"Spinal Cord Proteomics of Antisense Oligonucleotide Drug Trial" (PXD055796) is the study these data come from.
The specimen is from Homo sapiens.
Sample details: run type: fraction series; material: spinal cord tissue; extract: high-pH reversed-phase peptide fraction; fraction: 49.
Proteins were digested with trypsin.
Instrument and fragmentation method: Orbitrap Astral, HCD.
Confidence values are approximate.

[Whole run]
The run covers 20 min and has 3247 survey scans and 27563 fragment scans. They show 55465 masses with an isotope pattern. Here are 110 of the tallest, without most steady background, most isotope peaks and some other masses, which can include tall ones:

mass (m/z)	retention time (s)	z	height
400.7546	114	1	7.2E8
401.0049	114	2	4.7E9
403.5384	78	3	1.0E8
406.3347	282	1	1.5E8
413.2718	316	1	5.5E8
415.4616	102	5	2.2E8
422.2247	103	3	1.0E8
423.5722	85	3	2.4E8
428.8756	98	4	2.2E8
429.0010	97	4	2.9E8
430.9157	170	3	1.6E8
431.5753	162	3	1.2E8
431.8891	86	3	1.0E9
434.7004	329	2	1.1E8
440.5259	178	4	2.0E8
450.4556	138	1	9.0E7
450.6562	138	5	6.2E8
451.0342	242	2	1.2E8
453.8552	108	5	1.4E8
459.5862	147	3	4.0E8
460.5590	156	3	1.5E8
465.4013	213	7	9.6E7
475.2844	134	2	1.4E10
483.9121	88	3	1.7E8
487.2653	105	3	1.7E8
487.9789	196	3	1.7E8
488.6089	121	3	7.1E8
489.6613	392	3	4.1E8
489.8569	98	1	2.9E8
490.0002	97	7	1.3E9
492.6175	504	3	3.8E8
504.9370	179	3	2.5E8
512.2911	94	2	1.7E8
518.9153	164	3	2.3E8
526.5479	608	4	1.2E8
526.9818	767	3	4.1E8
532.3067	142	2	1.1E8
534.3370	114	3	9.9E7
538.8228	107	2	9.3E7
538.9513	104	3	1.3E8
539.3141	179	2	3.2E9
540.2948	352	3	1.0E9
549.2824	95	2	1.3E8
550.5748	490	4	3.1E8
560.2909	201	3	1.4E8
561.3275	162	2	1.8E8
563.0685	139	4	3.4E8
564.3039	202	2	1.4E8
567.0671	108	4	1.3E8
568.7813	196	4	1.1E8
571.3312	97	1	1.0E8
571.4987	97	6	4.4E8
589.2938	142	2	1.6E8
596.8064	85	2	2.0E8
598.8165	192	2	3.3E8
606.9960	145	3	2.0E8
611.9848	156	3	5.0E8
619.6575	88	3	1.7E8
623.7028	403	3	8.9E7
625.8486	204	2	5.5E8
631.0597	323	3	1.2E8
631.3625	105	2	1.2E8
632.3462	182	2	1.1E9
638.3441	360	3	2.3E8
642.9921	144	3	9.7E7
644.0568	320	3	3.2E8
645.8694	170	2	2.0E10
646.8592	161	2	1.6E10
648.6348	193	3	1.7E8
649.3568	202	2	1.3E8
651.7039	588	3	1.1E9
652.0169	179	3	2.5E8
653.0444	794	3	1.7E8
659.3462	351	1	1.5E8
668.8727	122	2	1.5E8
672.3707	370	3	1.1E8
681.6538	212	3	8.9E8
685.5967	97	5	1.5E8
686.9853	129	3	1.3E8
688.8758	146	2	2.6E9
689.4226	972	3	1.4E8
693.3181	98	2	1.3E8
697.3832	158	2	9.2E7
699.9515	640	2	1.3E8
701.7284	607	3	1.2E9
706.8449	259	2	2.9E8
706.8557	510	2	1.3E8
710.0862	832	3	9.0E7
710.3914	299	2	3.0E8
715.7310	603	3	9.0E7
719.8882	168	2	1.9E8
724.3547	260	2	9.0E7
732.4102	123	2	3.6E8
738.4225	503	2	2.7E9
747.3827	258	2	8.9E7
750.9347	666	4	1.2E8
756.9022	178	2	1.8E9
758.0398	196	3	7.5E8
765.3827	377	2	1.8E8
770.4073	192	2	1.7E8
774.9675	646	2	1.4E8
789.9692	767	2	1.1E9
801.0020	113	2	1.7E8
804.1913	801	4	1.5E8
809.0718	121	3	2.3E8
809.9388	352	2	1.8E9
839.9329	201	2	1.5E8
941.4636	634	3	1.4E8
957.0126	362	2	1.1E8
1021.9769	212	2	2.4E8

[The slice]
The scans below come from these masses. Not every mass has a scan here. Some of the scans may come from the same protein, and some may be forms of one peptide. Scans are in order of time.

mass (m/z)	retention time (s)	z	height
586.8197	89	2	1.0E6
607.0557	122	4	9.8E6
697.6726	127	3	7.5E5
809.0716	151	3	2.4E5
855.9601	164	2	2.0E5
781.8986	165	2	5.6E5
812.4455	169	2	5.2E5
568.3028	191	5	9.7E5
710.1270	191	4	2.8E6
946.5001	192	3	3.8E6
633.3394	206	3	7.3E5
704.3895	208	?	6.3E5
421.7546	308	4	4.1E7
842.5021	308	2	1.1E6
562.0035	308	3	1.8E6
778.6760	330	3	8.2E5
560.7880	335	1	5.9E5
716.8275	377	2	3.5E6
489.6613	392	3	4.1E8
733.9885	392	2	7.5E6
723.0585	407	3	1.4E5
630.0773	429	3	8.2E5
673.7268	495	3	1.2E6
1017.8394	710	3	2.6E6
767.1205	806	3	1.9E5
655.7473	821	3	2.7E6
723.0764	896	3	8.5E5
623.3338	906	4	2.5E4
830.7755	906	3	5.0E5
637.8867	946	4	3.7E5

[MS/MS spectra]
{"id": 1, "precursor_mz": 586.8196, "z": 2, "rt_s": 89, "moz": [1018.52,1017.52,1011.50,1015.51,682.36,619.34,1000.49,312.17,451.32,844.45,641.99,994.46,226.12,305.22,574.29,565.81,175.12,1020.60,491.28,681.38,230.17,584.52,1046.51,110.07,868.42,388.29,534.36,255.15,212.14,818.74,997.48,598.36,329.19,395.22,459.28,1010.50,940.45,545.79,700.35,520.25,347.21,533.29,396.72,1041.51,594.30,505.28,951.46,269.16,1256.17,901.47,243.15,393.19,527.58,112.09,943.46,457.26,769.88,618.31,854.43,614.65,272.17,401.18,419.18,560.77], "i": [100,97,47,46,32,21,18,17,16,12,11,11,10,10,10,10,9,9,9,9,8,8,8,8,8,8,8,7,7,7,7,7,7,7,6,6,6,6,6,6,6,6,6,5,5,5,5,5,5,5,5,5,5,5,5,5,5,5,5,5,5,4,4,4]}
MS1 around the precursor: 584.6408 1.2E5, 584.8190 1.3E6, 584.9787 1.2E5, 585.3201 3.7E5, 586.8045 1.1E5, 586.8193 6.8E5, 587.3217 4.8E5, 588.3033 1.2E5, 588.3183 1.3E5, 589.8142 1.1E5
Assigned peaks:
175.12: y1
272.17: y2
329.19: y3
457.26: y4
682.36: y7
491.28: b2
619.34: b4
844.45: b6
901.47: b7
255.15: y2-NH3
312.17: y3-NH3
594.30: y6-NH3
112.09: R-NH3 immonium
305.22: intact tag
Candidate: [TMTpro]-GEAGPQGPR (near certain)

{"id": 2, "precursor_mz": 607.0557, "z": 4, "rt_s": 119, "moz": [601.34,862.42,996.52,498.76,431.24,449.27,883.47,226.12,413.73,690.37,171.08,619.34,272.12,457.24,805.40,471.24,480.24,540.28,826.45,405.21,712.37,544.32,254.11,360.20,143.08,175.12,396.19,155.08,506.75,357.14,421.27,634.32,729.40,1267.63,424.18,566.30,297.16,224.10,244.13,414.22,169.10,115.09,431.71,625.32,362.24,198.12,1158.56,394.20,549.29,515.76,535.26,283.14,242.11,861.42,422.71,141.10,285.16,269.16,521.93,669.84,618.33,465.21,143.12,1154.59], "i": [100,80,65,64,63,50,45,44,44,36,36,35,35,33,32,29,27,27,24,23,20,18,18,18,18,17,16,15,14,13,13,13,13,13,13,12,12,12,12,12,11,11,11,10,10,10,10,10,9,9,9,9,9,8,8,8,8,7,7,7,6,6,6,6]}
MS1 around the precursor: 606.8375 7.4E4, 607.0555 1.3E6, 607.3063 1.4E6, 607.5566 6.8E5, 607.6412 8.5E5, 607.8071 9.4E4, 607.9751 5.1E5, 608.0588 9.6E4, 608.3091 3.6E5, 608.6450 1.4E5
Assigned peaks:
175.12: y1
360.20: y3
431.24: y4
544.32: y5
601.34: y6
729.40: y7
826.45: y8
413.73: y8^2
883.47: y9
996.52: y10
498.76: y10^2
549.29: y11^2
1154.59: y12
1267.63: y13
634.32: y13^2
669.84: y14^2
362.24: b1
449.27: b2
619.34: b4
690.37: b5
805.40: b6
862.42: b7
1158.56: b11
712.37: y7-NH3
405.21: y8-NH3^2
540.28: y11-H2O^2
625.32: y13-H2O^2
421.27: a2
141.10: int(PA-CO)
143.08: int(P[Oxidation]G-CO)
155.08: int(GP)
169.10: int(PA)
171.08: int(P[Oxidation]G)
198.12: int(PQ-CO)
226.12: int(PQ)
242.11: int(P[Oxidation]GA)
254.11: int(P[Oxidation]GT-H2O)
272.12: int(P[Oxidation]GT)
283.14: int(GPQ)
297.16: int(PAGA)
357.14: int(P[Oxidation]GAD)
396.19: int(P[Oxidation]GPQ)
Candidate: [TMTpro]-GSP[Oxidation]GADGPAGAP[Oxidation]GTP[Oxidation]GPQGIAGQR (likely)

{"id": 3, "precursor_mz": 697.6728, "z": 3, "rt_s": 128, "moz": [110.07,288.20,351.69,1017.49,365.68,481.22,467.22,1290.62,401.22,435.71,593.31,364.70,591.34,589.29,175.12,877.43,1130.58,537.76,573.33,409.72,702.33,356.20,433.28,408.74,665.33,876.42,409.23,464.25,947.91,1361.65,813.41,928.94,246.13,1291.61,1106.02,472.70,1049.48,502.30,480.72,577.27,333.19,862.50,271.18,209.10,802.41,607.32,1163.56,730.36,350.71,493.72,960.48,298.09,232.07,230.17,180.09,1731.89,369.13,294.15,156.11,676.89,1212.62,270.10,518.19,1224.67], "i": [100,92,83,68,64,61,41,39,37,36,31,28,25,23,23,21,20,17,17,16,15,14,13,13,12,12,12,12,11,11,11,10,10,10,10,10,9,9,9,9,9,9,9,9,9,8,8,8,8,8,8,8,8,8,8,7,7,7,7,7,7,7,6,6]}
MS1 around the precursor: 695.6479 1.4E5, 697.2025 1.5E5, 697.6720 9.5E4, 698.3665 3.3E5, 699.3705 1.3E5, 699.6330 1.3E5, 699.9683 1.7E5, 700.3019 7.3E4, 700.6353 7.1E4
Assigned peaks:
175.12: y1
288.20: y2
589.29: y5
802.41: y7
960.48: y9
1017.49: y10
1130.58: y11
1290.62: y12
1361.65: y13
433.28: b1
593.31: b2
730.36: b3
365.68: b3^2
481.22: b5^2
537.76: b6^2
702.33: b10^2
271.18: y2-NH3
472.70: b5-NH3^2
209.10: int(HA)
232.07: int(AC[Carbamidomethyl])
270.10: int(C[Carbamidomethyl]H-CO)
298.09: int(C[Carbamidomethyl]H)
369.13: int(C[Carbamidomethyl]HA)
110.07: H immonium
Candidate: [TMTpro]-QC[Carbamidomethyl]HAC[Carbamidomethyl]IGGTNVGEDIR (near certain)

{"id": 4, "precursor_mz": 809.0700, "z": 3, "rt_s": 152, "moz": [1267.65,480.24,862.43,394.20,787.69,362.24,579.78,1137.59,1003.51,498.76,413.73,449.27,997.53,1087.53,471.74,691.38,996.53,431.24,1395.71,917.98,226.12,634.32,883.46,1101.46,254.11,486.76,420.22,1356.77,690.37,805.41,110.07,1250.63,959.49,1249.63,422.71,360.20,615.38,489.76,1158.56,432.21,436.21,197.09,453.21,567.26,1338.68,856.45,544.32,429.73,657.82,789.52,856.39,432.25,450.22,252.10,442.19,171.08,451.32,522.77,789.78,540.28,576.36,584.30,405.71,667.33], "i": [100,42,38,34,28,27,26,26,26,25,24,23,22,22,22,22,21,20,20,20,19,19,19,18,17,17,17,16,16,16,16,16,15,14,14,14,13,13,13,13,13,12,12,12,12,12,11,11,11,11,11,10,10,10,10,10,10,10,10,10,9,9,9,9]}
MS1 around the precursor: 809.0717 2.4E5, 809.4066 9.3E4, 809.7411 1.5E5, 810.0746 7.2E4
Assigned peaks:
360.20: y3
431.24: y4
544.32: y5
413.73: y8^2
883.46: y9
996.53: y10
498.76: y10^2
1267.65: y13
634.32: y13^2
1338.68: y14
1395.71: y15
362.24: b1
449.27: b2
690.37: b5
805.41: b6
862.43: b7
959.49: b8
1087.53: b10
1158.56: b11
540.28: y11-H2O^2
1137.59: y12-NH3
1249.63: y13-H2O
1250.63: y13-NH3
171.08: int(P[Oxidation]G)
226.12: int(PQ)
Candidate: [TMTpro]-GSP[Oxidation]GADGPAGAP[Oxidation]GTP[Oxidation]GPQGIAGQR (likely)

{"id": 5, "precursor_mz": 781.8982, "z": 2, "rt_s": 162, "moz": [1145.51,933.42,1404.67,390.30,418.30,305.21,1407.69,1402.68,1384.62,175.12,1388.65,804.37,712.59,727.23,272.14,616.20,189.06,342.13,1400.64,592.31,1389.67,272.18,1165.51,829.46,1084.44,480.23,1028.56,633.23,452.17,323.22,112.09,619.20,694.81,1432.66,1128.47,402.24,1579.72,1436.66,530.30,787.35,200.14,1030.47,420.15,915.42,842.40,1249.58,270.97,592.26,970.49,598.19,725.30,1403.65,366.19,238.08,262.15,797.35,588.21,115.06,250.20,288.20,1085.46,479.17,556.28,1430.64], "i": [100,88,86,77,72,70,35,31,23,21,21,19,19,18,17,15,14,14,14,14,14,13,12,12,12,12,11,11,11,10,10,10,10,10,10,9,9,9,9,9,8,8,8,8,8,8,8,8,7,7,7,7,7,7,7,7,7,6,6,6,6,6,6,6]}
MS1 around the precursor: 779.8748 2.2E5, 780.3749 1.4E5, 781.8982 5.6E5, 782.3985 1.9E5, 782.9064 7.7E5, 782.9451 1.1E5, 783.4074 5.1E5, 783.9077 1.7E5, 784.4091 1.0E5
Assigned peaks:
175.12: y1
402.24: y3
530.30: y4
804.37: y6
933.42: y7
1145.51: y9
418.30: b1
272.14: y2-NH3
787.35: y6-NH3
915.42: y7-H2O
1128.47: y9-NH3
390.30: a1
342.13: int(PDE)
616.20: int(PDENC[Carbamidomethyl])
112.09: R-NH3 immonium
305.21: intact tag
Candidate: [TMTpro]-IPDENC[Carbamidomethyl]QINR (near certain)

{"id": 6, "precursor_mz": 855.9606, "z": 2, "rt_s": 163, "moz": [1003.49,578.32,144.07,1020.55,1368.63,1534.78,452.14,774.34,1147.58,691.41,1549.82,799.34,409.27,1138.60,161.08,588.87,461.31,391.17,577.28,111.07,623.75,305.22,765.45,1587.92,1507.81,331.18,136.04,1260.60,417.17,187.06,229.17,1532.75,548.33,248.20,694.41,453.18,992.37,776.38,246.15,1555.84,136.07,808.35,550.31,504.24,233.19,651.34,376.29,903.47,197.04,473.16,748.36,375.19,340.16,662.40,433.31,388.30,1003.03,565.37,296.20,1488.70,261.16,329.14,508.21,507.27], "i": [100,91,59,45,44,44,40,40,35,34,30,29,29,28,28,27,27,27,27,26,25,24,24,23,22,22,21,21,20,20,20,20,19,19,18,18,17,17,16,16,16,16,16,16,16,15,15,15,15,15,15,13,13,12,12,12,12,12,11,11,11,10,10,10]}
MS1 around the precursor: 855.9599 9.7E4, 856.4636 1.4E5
Assigned peaks:
565.37: y2
694.41: y3
507.27: b2
578.32: b3
691.41: b4
903.47: b6
1260.60: b9
433.31: y1-H2O
548.33: y2-NH3
1003.49: y6-NH3
651.34: y9-H2O^2
550.31: a3
473.16: int(DNEN)
305.22: intact tag
Candidate: [TMTpro]-SDALPDNENK[TMTpro] (near certain)

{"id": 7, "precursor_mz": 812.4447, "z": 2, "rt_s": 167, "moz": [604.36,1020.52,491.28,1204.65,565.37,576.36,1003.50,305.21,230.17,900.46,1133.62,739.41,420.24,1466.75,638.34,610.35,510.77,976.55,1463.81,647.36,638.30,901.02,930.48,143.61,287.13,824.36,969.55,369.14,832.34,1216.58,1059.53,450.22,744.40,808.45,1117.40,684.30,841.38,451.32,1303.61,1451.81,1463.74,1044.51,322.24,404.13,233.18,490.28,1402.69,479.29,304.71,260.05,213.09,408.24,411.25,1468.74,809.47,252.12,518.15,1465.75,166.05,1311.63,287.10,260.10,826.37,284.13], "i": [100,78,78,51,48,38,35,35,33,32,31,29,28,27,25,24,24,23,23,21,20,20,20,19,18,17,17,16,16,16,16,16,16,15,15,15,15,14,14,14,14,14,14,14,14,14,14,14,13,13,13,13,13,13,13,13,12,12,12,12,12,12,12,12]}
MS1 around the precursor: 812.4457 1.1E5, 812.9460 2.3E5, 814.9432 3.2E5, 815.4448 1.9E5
Compared with scan 6, this peptide measures about 87.03 Da lighter. The peaks in common include that scan's y2. Shifted by that mass: that scan's b2 to 420.24 (b1 here), b3 to 491.28 (b2 here), b4 to 604.36 (b3 here).
Assigned peaks:
451.32: y1
565.37: y2
808.45: y4
1020.52: y6
510.77: y6^2
1133.62: y7
1204.65: y8
420.24: b1
491.28: b2
604.36: b3
930.48: b6
1059.53: b7
1003.50: y6-NH3
576.36: a3
213.09: int(PD)
305.21: intact tag
Candidate: [TMTpro]-DALPDNENK[TMTpro] (near certain)

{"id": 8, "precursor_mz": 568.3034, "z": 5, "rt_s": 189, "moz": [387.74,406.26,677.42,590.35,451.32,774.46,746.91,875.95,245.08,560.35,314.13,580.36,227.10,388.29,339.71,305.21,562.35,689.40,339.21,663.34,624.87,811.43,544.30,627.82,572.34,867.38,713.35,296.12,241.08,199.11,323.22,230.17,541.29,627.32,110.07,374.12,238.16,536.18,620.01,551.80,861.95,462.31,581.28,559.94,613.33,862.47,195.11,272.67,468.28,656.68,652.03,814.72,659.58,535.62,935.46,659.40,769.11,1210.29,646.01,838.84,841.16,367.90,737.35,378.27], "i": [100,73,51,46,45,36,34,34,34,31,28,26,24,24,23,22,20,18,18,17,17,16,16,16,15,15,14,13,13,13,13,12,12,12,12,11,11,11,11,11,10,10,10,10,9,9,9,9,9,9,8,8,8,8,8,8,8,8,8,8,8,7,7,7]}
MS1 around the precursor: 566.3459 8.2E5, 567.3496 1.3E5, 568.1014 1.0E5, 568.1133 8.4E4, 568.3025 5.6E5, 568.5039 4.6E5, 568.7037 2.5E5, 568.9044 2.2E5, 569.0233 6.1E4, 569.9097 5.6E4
Assigned peaks:
451.32: y1
580.36: y2
677.42: y3
339.21: y3^2
774.46: y4
387.74: y4^2
544.30: y7^2
406.26: b1
590.35: b3
560.35: b5^2
624.87: b6^2
689.40: b7^2
746.91: b8^2
811.43: b9^2
875.95: b10^2
659.40: y3-H2O
572.34: b3-H2O
378.27: a1
562.35: a3
195.11: int(PP)
199.11: int(EP-CO)
227.10: int(EP)
245.08: int(ED)
296.12: int(PES-H2O)
314.13: int(PES)
374.12: int(EED)
305.21: intact tag
Candidate: [TMTpro]-TPSPK[TMTpro]EEDEEPESPPEK[TMTpro] (near certain)

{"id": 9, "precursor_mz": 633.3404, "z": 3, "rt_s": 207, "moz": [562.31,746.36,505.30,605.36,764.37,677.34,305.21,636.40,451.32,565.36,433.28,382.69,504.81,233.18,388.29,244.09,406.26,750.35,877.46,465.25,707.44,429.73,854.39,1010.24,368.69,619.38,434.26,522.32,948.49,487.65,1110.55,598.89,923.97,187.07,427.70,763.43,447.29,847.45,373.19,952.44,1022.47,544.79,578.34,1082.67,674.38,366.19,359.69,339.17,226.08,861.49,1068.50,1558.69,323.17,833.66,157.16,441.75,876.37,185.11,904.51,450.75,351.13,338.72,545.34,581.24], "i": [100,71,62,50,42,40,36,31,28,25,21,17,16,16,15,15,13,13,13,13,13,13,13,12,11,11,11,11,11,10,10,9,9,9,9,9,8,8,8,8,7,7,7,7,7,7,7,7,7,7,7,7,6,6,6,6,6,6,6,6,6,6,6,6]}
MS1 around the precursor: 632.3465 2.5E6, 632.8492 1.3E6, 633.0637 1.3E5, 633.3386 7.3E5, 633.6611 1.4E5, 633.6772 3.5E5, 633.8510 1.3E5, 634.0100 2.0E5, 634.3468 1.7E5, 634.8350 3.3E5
Assigned peaks:
451.32: y1
565.36: y2
636.40: y3
707.44: y4
433.28: b2
562.31: b3
677.34: b4
764.37: b5
877.46: b6
948.49: b7
619.38: y3-NH3
746.36: b5-H2O
187.07: int(AD)
244.09: int(DQ)
305.21: intact tag
Candidate: [TMTpro]-GAEDSLADQAANK[TMTpro] (near certain)

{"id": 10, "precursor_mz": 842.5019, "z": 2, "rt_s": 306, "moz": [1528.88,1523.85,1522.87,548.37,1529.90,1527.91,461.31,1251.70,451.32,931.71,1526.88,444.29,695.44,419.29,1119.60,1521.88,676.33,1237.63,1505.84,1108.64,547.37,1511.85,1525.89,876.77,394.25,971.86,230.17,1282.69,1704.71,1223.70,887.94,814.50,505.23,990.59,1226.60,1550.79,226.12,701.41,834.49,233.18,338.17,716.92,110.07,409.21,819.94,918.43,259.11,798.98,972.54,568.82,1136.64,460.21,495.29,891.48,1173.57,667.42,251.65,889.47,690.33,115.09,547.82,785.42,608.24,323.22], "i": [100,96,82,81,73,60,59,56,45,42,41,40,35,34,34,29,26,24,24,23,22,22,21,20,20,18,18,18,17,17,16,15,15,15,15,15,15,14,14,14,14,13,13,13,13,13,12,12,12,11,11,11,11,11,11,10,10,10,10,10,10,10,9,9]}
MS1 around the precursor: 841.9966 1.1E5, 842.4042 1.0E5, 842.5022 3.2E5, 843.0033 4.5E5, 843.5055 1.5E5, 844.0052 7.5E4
Assigned peaks:
451.32: y1
548.37: y2
1223.70: y7
461.31: b1
695.44: b3
495.29: b5^2
1136.64: b6
568.82: b6^2
972.54: b5-NH3
1119.60: b6-NH3
667.42: a3
1108.64: a6
676.33: int(PHFFF)
110.07: H immonium
Candidate: [TMTpro]-RPHFFFPK[TMTpro] (near certain)

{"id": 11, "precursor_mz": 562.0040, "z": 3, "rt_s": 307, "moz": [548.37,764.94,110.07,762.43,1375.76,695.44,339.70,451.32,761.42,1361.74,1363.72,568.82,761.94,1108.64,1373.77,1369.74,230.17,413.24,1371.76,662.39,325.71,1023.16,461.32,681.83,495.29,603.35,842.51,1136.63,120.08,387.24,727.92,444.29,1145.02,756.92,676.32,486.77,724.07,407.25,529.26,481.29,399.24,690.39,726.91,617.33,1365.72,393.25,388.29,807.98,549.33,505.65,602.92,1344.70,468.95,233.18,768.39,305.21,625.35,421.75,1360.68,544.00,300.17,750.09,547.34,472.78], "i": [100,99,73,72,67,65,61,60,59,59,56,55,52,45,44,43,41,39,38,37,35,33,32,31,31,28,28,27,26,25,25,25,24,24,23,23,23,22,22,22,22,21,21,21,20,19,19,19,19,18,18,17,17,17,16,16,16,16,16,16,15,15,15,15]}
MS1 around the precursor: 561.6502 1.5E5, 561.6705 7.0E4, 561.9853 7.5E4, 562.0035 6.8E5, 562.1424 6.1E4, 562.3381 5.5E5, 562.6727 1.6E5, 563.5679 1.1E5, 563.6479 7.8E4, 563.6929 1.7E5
Same neutral mass as scan 10, in a different charge state and at about the same time. Shared peaks include that scan's b1, b3, b5^2, b6, b6^2, y1 and y2.
Assigned peaks:
451.32: y1
548.37: y2
842.51: y4
461.32: b1
695.44: b3
421.75: b4^2
495.29: b5^2
1136.63: b6
568.82: b6^2
339.70: b3-NH3^2
413.24: b4-NH3^2
486.77: b5-NH3^2
1108.64: a6
529.26: int(PHFF)
676.32: int(PHFFF)
110.07: H immonium
120.08: F immonium
305.21: intact tag
Candidate: [TMTpro]-RPHFFFPK[TMTpro] (near certain)

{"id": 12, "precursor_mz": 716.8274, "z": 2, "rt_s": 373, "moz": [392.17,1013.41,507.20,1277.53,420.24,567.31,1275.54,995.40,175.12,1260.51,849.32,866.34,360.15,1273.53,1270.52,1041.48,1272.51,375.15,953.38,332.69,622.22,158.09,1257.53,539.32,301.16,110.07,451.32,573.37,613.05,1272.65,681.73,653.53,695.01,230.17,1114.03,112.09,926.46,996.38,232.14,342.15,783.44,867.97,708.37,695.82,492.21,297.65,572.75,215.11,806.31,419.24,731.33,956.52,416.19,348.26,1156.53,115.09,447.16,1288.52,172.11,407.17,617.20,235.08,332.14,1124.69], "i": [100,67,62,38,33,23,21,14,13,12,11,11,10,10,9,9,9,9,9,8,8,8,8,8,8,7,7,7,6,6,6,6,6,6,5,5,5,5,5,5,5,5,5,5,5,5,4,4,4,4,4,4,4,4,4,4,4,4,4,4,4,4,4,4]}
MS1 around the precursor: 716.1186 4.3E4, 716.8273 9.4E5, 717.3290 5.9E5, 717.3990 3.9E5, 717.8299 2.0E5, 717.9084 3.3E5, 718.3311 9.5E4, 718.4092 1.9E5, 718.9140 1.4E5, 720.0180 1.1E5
Assigned peaks:
175.12: y1
232.14: y2
392.17: y3
507.20: y4
622.22: y5
866.34: y7
1013.41: y8
420.24: b1
567.31: b2
926.46: b5
1041.48: b6
158.09: y1-NH3
215.11: y2-NH3
375.15: y3-NH3
849.32: y7-NH3
995.40: y8-H2O
996.38: y8-NH3
539.32: a2
360.15: int(PFD)
112.09: R-NH3 immonium
Candidate: [TMTpro]-DFPFDDC[Carbamidomethyl]GR (near certain)

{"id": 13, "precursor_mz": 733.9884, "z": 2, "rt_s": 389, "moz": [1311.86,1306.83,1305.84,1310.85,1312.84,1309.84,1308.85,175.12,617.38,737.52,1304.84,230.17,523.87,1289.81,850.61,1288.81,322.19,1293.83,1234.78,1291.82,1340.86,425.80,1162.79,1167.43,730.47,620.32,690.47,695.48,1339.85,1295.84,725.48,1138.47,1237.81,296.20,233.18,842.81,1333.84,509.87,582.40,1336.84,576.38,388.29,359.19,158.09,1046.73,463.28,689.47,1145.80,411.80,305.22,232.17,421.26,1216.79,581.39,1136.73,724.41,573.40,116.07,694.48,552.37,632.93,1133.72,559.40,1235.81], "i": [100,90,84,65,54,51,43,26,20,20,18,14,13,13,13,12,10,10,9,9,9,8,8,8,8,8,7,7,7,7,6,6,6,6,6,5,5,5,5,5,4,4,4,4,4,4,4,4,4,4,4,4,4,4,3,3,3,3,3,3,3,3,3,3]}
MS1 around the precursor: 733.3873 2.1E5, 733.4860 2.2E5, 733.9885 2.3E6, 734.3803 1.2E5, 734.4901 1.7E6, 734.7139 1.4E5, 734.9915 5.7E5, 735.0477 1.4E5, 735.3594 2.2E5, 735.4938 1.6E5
Assigned peaks:
175.12: y1
322.19: y2
421.26: y3
617.38: y5
730.47: y6
737.52: b1
850.61: b2
1046.73: b4
523.87: b4^2
1145.80: b5
573.40: b5^2
158.09: y1-NH3
725.48: precursor-NH3^2
305.22: intact tag
Candidate: [TMTpro]-K[TMTpro]IPVVFR (near certain)

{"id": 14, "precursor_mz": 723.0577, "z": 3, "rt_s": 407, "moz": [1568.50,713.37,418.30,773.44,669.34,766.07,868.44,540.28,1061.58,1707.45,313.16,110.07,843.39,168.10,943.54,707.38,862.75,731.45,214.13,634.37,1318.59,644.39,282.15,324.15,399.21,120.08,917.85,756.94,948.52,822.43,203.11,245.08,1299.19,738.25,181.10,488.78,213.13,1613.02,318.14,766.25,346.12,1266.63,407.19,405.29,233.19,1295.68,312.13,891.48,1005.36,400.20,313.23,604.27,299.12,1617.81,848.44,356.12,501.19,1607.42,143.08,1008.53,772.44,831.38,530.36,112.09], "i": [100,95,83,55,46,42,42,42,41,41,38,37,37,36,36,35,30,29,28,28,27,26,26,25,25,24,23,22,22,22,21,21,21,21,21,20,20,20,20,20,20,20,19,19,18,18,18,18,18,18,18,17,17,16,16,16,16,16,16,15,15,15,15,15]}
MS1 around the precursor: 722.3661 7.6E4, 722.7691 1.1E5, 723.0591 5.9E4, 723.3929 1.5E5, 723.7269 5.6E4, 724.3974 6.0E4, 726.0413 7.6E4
Assigned peaks:
1295.68: y9
418.30: b1
644.39: b3
773.44: b4
943.54: b6
1008.53: y6-H2O
Candidate: [TMTpro]-LPEEVATPTTDEEK[TMTpro] (very likely)

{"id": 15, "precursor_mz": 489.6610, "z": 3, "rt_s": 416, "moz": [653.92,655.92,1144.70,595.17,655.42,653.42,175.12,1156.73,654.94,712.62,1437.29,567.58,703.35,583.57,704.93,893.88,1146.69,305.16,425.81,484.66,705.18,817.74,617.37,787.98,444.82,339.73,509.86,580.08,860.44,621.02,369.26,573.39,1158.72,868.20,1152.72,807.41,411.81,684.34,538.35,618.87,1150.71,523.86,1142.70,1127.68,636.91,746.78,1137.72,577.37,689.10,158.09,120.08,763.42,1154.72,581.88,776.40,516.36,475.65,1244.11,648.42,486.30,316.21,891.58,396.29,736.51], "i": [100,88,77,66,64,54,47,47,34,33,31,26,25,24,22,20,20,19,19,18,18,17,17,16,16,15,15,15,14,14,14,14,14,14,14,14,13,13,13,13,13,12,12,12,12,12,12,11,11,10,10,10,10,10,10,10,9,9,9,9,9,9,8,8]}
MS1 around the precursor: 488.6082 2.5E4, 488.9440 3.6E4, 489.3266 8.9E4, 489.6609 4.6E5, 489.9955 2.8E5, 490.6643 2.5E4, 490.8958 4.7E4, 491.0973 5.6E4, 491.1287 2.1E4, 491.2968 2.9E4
The same neutral mass as scan 13, in a different charge state and at about the same time. Shared peaks include that scan's b4^2, b5^2, y1 and y5.
Assigned peaks:
175.12: y1
617.37: y5
369.26: b1^2
425.81: b2^2
523.86: b4^2
573.39: b5^2
158.09: y1-NH3
305.16: y2-NH3
120.08: F immonium
Candidate: [TMTpro]-K[TMTpro]IPVVFR (very likely)

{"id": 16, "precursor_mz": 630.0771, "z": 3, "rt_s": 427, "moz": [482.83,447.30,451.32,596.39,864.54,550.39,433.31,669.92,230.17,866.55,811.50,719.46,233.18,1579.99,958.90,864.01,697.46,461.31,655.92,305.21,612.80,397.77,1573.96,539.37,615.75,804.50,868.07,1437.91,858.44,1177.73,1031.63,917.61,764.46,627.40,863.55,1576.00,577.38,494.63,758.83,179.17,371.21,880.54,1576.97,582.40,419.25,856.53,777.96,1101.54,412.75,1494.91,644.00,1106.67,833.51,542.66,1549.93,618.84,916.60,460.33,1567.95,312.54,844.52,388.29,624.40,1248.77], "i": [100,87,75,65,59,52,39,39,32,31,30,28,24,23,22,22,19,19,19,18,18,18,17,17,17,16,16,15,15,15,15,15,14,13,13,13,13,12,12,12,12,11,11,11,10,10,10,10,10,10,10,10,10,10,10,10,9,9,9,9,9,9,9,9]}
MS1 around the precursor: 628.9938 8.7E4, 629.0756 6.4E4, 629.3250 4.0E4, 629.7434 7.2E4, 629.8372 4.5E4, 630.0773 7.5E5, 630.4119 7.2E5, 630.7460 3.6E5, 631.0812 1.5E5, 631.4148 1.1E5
Assigned peaks:
451.32: y1
550.39: y2
697.46: y3
811.50: y4
397.77: b2^2
447.30: b3^2
482.83: b4^2
539.37: b5^2
596.39: b6^2
669.92: b7^2
1437.91: b8
719.46: b8^2
433.31: y1-H2O
624.40: precursor-NH3^3
305.21: intact tag
Candidate: [TMTpro]-K[TMTpro]GVAINFVK[TMTpro] (near certain)

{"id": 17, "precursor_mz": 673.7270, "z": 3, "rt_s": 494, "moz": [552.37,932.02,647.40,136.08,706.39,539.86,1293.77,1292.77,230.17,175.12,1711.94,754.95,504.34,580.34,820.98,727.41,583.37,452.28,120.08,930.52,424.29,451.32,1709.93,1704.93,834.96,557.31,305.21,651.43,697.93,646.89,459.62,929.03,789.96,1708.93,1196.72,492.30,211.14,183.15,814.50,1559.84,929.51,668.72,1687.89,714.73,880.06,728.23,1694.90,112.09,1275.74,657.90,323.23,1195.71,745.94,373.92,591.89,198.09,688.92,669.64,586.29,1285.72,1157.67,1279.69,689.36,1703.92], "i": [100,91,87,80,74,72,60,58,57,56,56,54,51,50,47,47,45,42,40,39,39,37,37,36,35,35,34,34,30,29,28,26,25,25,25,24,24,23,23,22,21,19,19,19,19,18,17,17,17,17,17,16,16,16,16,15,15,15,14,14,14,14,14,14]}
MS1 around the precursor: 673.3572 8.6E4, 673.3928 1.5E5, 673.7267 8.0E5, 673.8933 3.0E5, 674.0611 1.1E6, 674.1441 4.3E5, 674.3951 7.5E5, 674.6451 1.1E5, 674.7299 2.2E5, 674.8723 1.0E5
Assigned peaks:
175.12: y1
706.39: y6
1195.71: y8
1292.77: y9
646.89: y9^2
452.28: b1
580.34: b2
727.41: b3
689.36: y6-NH3
1275.74: y9-NH3
424.29: a1
112.09: R-NH3 immonium
120.08: F immonium
136.08: Y immonium
305.21: intact tag
1293.77: y9+i
Candidate: [TMTpro]-FQFPGK[TMTpro]PGIYTR (near certain)

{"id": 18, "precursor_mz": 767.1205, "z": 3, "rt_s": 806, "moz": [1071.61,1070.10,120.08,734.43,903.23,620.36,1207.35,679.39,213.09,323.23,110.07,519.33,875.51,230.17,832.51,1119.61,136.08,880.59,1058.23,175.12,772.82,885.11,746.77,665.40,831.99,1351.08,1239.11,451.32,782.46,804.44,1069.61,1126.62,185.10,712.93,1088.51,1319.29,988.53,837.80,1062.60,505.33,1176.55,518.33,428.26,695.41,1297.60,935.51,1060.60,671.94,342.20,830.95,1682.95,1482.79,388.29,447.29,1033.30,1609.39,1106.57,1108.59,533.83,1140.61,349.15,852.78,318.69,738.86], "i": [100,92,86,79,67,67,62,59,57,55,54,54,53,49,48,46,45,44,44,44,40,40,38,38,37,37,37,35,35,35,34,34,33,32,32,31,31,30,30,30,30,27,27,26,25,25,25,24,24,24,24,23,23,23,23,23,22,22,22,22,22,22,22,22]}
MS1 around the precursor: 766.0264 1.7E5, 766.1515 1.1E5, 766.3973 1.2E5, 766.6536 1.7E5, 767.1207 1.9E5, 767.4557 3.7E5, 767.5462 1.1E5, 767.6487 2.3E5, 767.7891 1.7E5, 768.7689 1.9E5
Assigned peaks:
175.12: y1
679.39: y5
875.51: y7
734.43: y9^2
505.33: b2
620.36: b3
832.51: b5
712.93: b7^2
831.99: y11-NH3^2
120.08: F immonium
Candidate: [TMTpro]-SLDIVC[Carbamidomethyl]K[TMTpro]PVPFFLR (very likely)

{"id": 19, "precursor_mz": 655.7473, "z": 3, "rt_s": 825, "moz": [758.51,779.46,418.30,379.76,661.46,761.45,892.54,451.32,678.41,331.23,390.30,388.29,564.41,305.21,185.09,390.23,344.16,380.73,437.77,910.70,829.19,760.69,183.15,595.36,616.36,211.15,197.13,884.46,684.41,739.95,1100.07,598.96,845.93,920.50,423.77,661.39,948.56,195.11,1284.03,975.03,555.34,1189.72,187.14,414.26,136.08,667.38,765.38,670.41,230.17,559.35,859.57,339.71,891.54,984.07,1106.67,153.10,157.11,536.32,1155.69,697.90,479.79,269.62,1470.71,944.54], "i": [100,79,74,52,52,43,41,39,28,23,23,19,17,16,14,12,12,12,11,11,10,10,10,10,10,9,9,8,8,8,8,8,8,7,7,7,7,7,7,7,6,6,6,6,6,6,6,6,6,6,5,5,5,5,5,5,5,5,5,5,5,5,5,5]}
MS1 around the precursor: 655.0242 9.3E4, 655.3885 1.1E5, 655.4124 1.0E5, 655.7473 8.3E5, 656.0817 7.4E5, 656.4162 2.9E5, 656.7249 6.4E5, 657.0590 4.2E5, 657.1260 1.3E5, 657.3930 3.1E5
Assigned peaks:
451.32: y1
564.41: y2
661.46: y3
331.23: y3^2
758.51: y4
379.76: y4^2
859.57: y5
418.30: b1
678.41: b3
779.46: b4
892.54: b5
1106.67: b7
761.45: b4-H2O
1189.72: b8-H2O
390.30: a1
183.15: int(PL-CO)
195.11: int(PP)
211.15: int(PL)
136.08: Y immonium
305.21: intact tag
Candidate: [TMTpro]-LPYTIITTPPLK[TMTpro] (near certain)

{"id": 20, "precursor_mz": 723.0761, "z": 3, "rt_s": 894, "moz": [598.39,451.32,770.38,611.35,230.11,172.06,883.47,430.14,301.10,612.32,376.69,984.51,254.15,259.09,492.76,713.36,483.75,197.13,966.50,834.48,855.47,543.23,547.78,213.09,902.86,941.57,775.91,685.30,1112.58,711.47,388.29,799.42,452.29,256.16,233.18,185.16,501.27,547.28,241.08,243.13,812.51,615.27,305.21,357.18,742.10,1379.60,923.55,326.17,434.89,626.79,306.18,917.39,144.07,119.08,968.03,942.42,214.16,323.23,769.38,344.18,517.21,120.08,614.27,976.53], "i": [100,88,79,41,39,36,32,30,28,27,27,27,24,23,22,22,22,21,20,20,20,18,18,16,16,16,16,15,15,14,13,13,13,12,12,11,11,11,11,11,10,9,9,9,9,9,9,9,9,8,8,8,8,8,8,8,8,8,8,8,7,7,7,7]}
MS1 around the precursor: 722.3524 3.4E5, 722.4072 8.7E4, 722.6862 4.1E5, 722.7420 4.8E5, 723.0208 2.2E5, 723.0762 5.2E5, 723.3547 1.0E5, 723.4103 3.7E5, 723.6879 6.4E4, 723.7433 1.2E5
Assigned peaks: -
Candidate: unassigned

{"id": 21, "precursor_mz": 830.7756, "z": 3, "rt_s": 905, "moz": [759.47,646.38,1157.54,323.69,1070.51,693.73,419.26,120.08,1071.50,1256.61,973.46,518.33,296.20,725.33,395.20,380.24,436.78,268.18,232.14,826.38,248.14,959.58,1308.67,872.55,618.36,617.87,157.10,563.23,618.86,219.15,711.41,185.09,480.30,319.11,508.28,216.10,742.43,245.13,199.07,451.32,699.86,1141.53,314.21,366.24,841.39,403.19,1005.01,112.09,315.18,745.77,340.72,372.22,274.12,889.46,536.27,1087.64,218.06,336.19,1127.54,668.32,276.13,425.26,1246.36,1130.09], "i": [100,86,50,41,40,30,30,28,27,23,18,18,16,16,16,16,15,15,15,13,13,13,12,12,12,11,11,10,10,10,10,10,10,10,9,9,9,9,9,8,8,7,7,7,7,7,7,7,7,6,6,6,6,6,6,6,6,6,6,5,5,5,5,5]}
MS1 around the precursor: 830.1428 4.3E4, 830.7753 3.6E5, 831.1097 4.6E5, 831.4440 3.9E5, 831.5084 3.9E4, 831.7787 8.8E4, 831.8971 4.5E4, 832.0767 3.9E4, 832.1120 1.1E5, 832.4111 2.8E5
Assigned peaks:
232.14: y2
395.20: y3
508.28: y4
668.32: y5
725.33: y6
826.38: y7
973.46: y8
1070.51: y9
1157.54: y10
1256.61: y11
419.26: b1
518.33: b2
646.38: b3
759.47: b4
872.55: b5
959.58: b6
1087.64: b7
742.43: b4-NH3
157.10: int(SP-CO)
185.09: int(SP)
216.10: int(SQ)
245.13: int(PF)
248.14: int(QF-CO)
274.12: int(C[Carbamidomethyl]I)
276.13: int(QF)
296.20: int(LLS-H2O)
314.21: int(LLS)
403.19: int(PFTG)
563.23: int(PFTGC[Carbamidomethyl])
112.09: R-NH3 immonium
120.08: F immonium
Candidate: [TMTpro]-NVQLLSQFVSPFTGC[Carbamidomethyl]IYGR (near certain)

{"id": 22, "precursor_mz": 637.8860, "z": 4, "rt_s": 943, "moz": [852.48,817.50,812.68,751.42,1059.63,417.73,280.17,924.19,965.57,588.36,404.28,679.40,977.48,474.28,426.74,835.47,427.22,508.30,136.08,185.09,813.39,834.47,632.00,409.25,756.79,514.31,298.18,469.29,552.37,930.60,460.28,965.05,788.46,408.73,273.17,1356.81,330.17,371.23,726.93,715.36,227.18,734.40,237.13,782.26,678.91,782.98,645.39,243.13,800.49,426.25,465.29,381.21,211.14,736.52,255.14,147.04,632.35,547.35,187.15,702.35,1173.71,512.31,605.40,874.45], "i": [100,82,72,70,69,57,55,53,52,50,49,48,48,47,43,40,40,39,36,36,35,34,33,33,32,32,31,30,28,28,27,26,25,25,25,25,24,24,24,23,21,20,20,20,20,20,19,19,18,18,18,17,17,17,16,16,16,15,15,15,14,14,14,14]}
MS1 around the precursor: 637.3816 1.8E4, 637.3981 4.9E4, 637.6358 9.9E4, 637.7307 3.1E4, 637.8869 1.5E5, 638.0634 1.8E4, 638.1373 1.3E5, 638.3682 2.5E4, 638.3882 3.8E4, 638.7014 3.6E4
Assigned peaks:
371.23: y3
508.30: y4
817.50: y7
409.25: y7^2
273.17: y7^3
930.60: y8
1059.63: y9
1356.81: y12
678.91: y12^2
404.28: b1
588.36: b3
751.42: b4
852.48: b5
965.57: b6
255.14: y2-NH3
726.93: y13-NH3^2
782.98: y14-H2O^2
834.47: b5-H2O
1173.71: b8-H2O
280.17: int(LPS-H2O)
298.18: int(LPS)
330.17: int(SLE)
427.22: int(PSLE)
136.08: Y immonium
835.47: b5-H2O+i
Candidate: [TMTpro]-VPSYTLILPSLELPVLHVPR with an M+1 precursor (near certain)

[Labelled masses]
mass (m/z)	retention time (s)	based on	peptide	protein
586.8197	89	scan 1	[TMTpro]-GEAGPQGPR	COL1A1
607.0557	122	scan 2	[TMTpro]-GSP[Oxidation]GADGPAGAP[Oxidation]GTP[Oxidation]GPQGIAGQR (uncertain)	COL1A1, if the peptide is right
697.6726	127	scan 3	[TMTpro]-QC[Carbamidomethyl]HAC[Carbamidomethyl]IGGTNVGEDIR	EIF4A3
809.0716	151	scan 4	[TMTpro]-GSP[Oxidation]GADGPAGAP[Oxidation]GTP[Oxidation]GPQGIAGQR (uncertain)	COL1A1, if the peptide is right
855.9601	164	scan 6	[TMTpro]-SDALPDNENK[TMTpro]	CD99
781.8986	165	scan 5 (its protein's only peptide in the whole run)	[TMTpro]-IPDENC[Carbamidomethyl]QINR	GPNMB (rests on one peptide)
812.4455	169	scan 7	[TMTpro]-DALPDNENK[TMTpro]	CD99
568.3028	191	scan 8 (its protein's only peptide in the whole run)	[TMTpro]-TPSPK[TMTpro]EEDEEPESPPEK[TMTpro]	NUCKS1 (rests on one peptide)
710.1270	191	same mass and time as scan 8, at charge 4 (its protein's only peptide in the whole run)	[TMTpro]-TPSPK[TMTpro]EEDEEPESPPEK[TMTpro]	NUCKS1 (rests on one peptide)
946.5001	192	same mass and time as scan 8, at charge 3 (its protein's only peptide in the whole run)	[TMTpro]-TPSPK[TMTpro]EEDEEPESPPEK[TMTpro]	NUCKS1 (rests on one peptide)
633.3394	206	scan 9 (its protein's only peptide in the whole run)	[TMTpro]-GAEDSLADQAANK[TMTpro]	SAA2 (rests on one peptide)
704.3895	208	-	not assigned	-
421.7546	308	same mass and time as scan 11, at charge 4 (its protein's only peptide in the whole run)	[TMTpro]-RPHFFFPK[TMTpro]	CLU (rests on one peptide)
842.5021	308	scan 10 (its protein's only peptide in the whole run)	[TMTpro]-RPHFFFPK[TMTpro]	CLU (rests on one peptide)
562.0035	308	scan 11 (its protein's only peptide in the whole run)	[TMTpro]-RPHFFFPK[TMTpro]	CLU (rests on one peptide)
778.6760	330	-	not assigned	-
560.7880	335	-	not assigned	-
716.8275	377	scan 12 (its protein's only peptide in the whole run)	[TMTpro]-DFPFDDC[Carbamidomethyl]GR	FCSK (rests on one peptide)
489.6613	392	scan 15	[TMTpro]-K[TMTpro]IPVVFR	ESD
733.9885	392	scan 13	[TMTpro]-K[TMTpro]IPVVFR	ESD
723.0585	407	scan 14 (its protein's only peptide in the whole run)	[TMTpro]-LPEEVATPTTDEEK[TMTpro]	POLR1A (rests on one peptide)
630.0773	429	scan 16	[TMTpro]-K[TMTpro]GVAINFVK[TMTpro]	EIF4A3
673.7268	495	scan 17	[TMTpro]-FQFPGK[TMTpro]PGIYTR	APOB
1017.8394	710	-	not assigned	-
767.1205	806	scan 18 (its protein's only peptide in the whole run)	[TMTpro]-SLDIVC[Carbamidomethyl]K[TMTpro]PVPFFLR	MRPL15 (rests on one peptide)
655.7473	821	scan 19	[TMTpro]-LPYTIITTPPLK[TMTpro]	APOB
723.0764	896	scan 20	not assigned	-
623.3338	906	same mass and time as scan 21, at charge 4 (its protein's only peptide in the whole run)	[TMTpro]-NVQLLSQFVSPFTGC[Carbamidomethyl]IYGR	MRPS18C (rests on one peptide)
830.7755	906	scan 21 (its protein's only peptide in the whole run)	[TMTpro]-NVQLLSQFVSPFTGC[Carbamidomethyl]IYGR	MRPS18C (rests on one peptide)
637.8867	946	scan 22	[TMTpro]-VPSYTLILPSLELPVLHVPR with an M+1 precursor	APOB

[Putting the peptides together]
- Scans 3 and 16: 2 peptides of Eukaryotic initiation factor 4A-III (EIF4A3, P38919). These scans cover residues 136-151 and 374-382 of its 411 residues.
- Scans 6 and 7: 2 peptides of CD99 antigen (CD99, P14209). These scans cover residues 29-38 of its 185 residues.
- Scans 17, 19 and 22: 3 peptides of Apolipoprotein B-100 (APOB, P04114). These scans cover residues 3137-3148, 3292-3311 and 4202-4213 of its 4563 residues.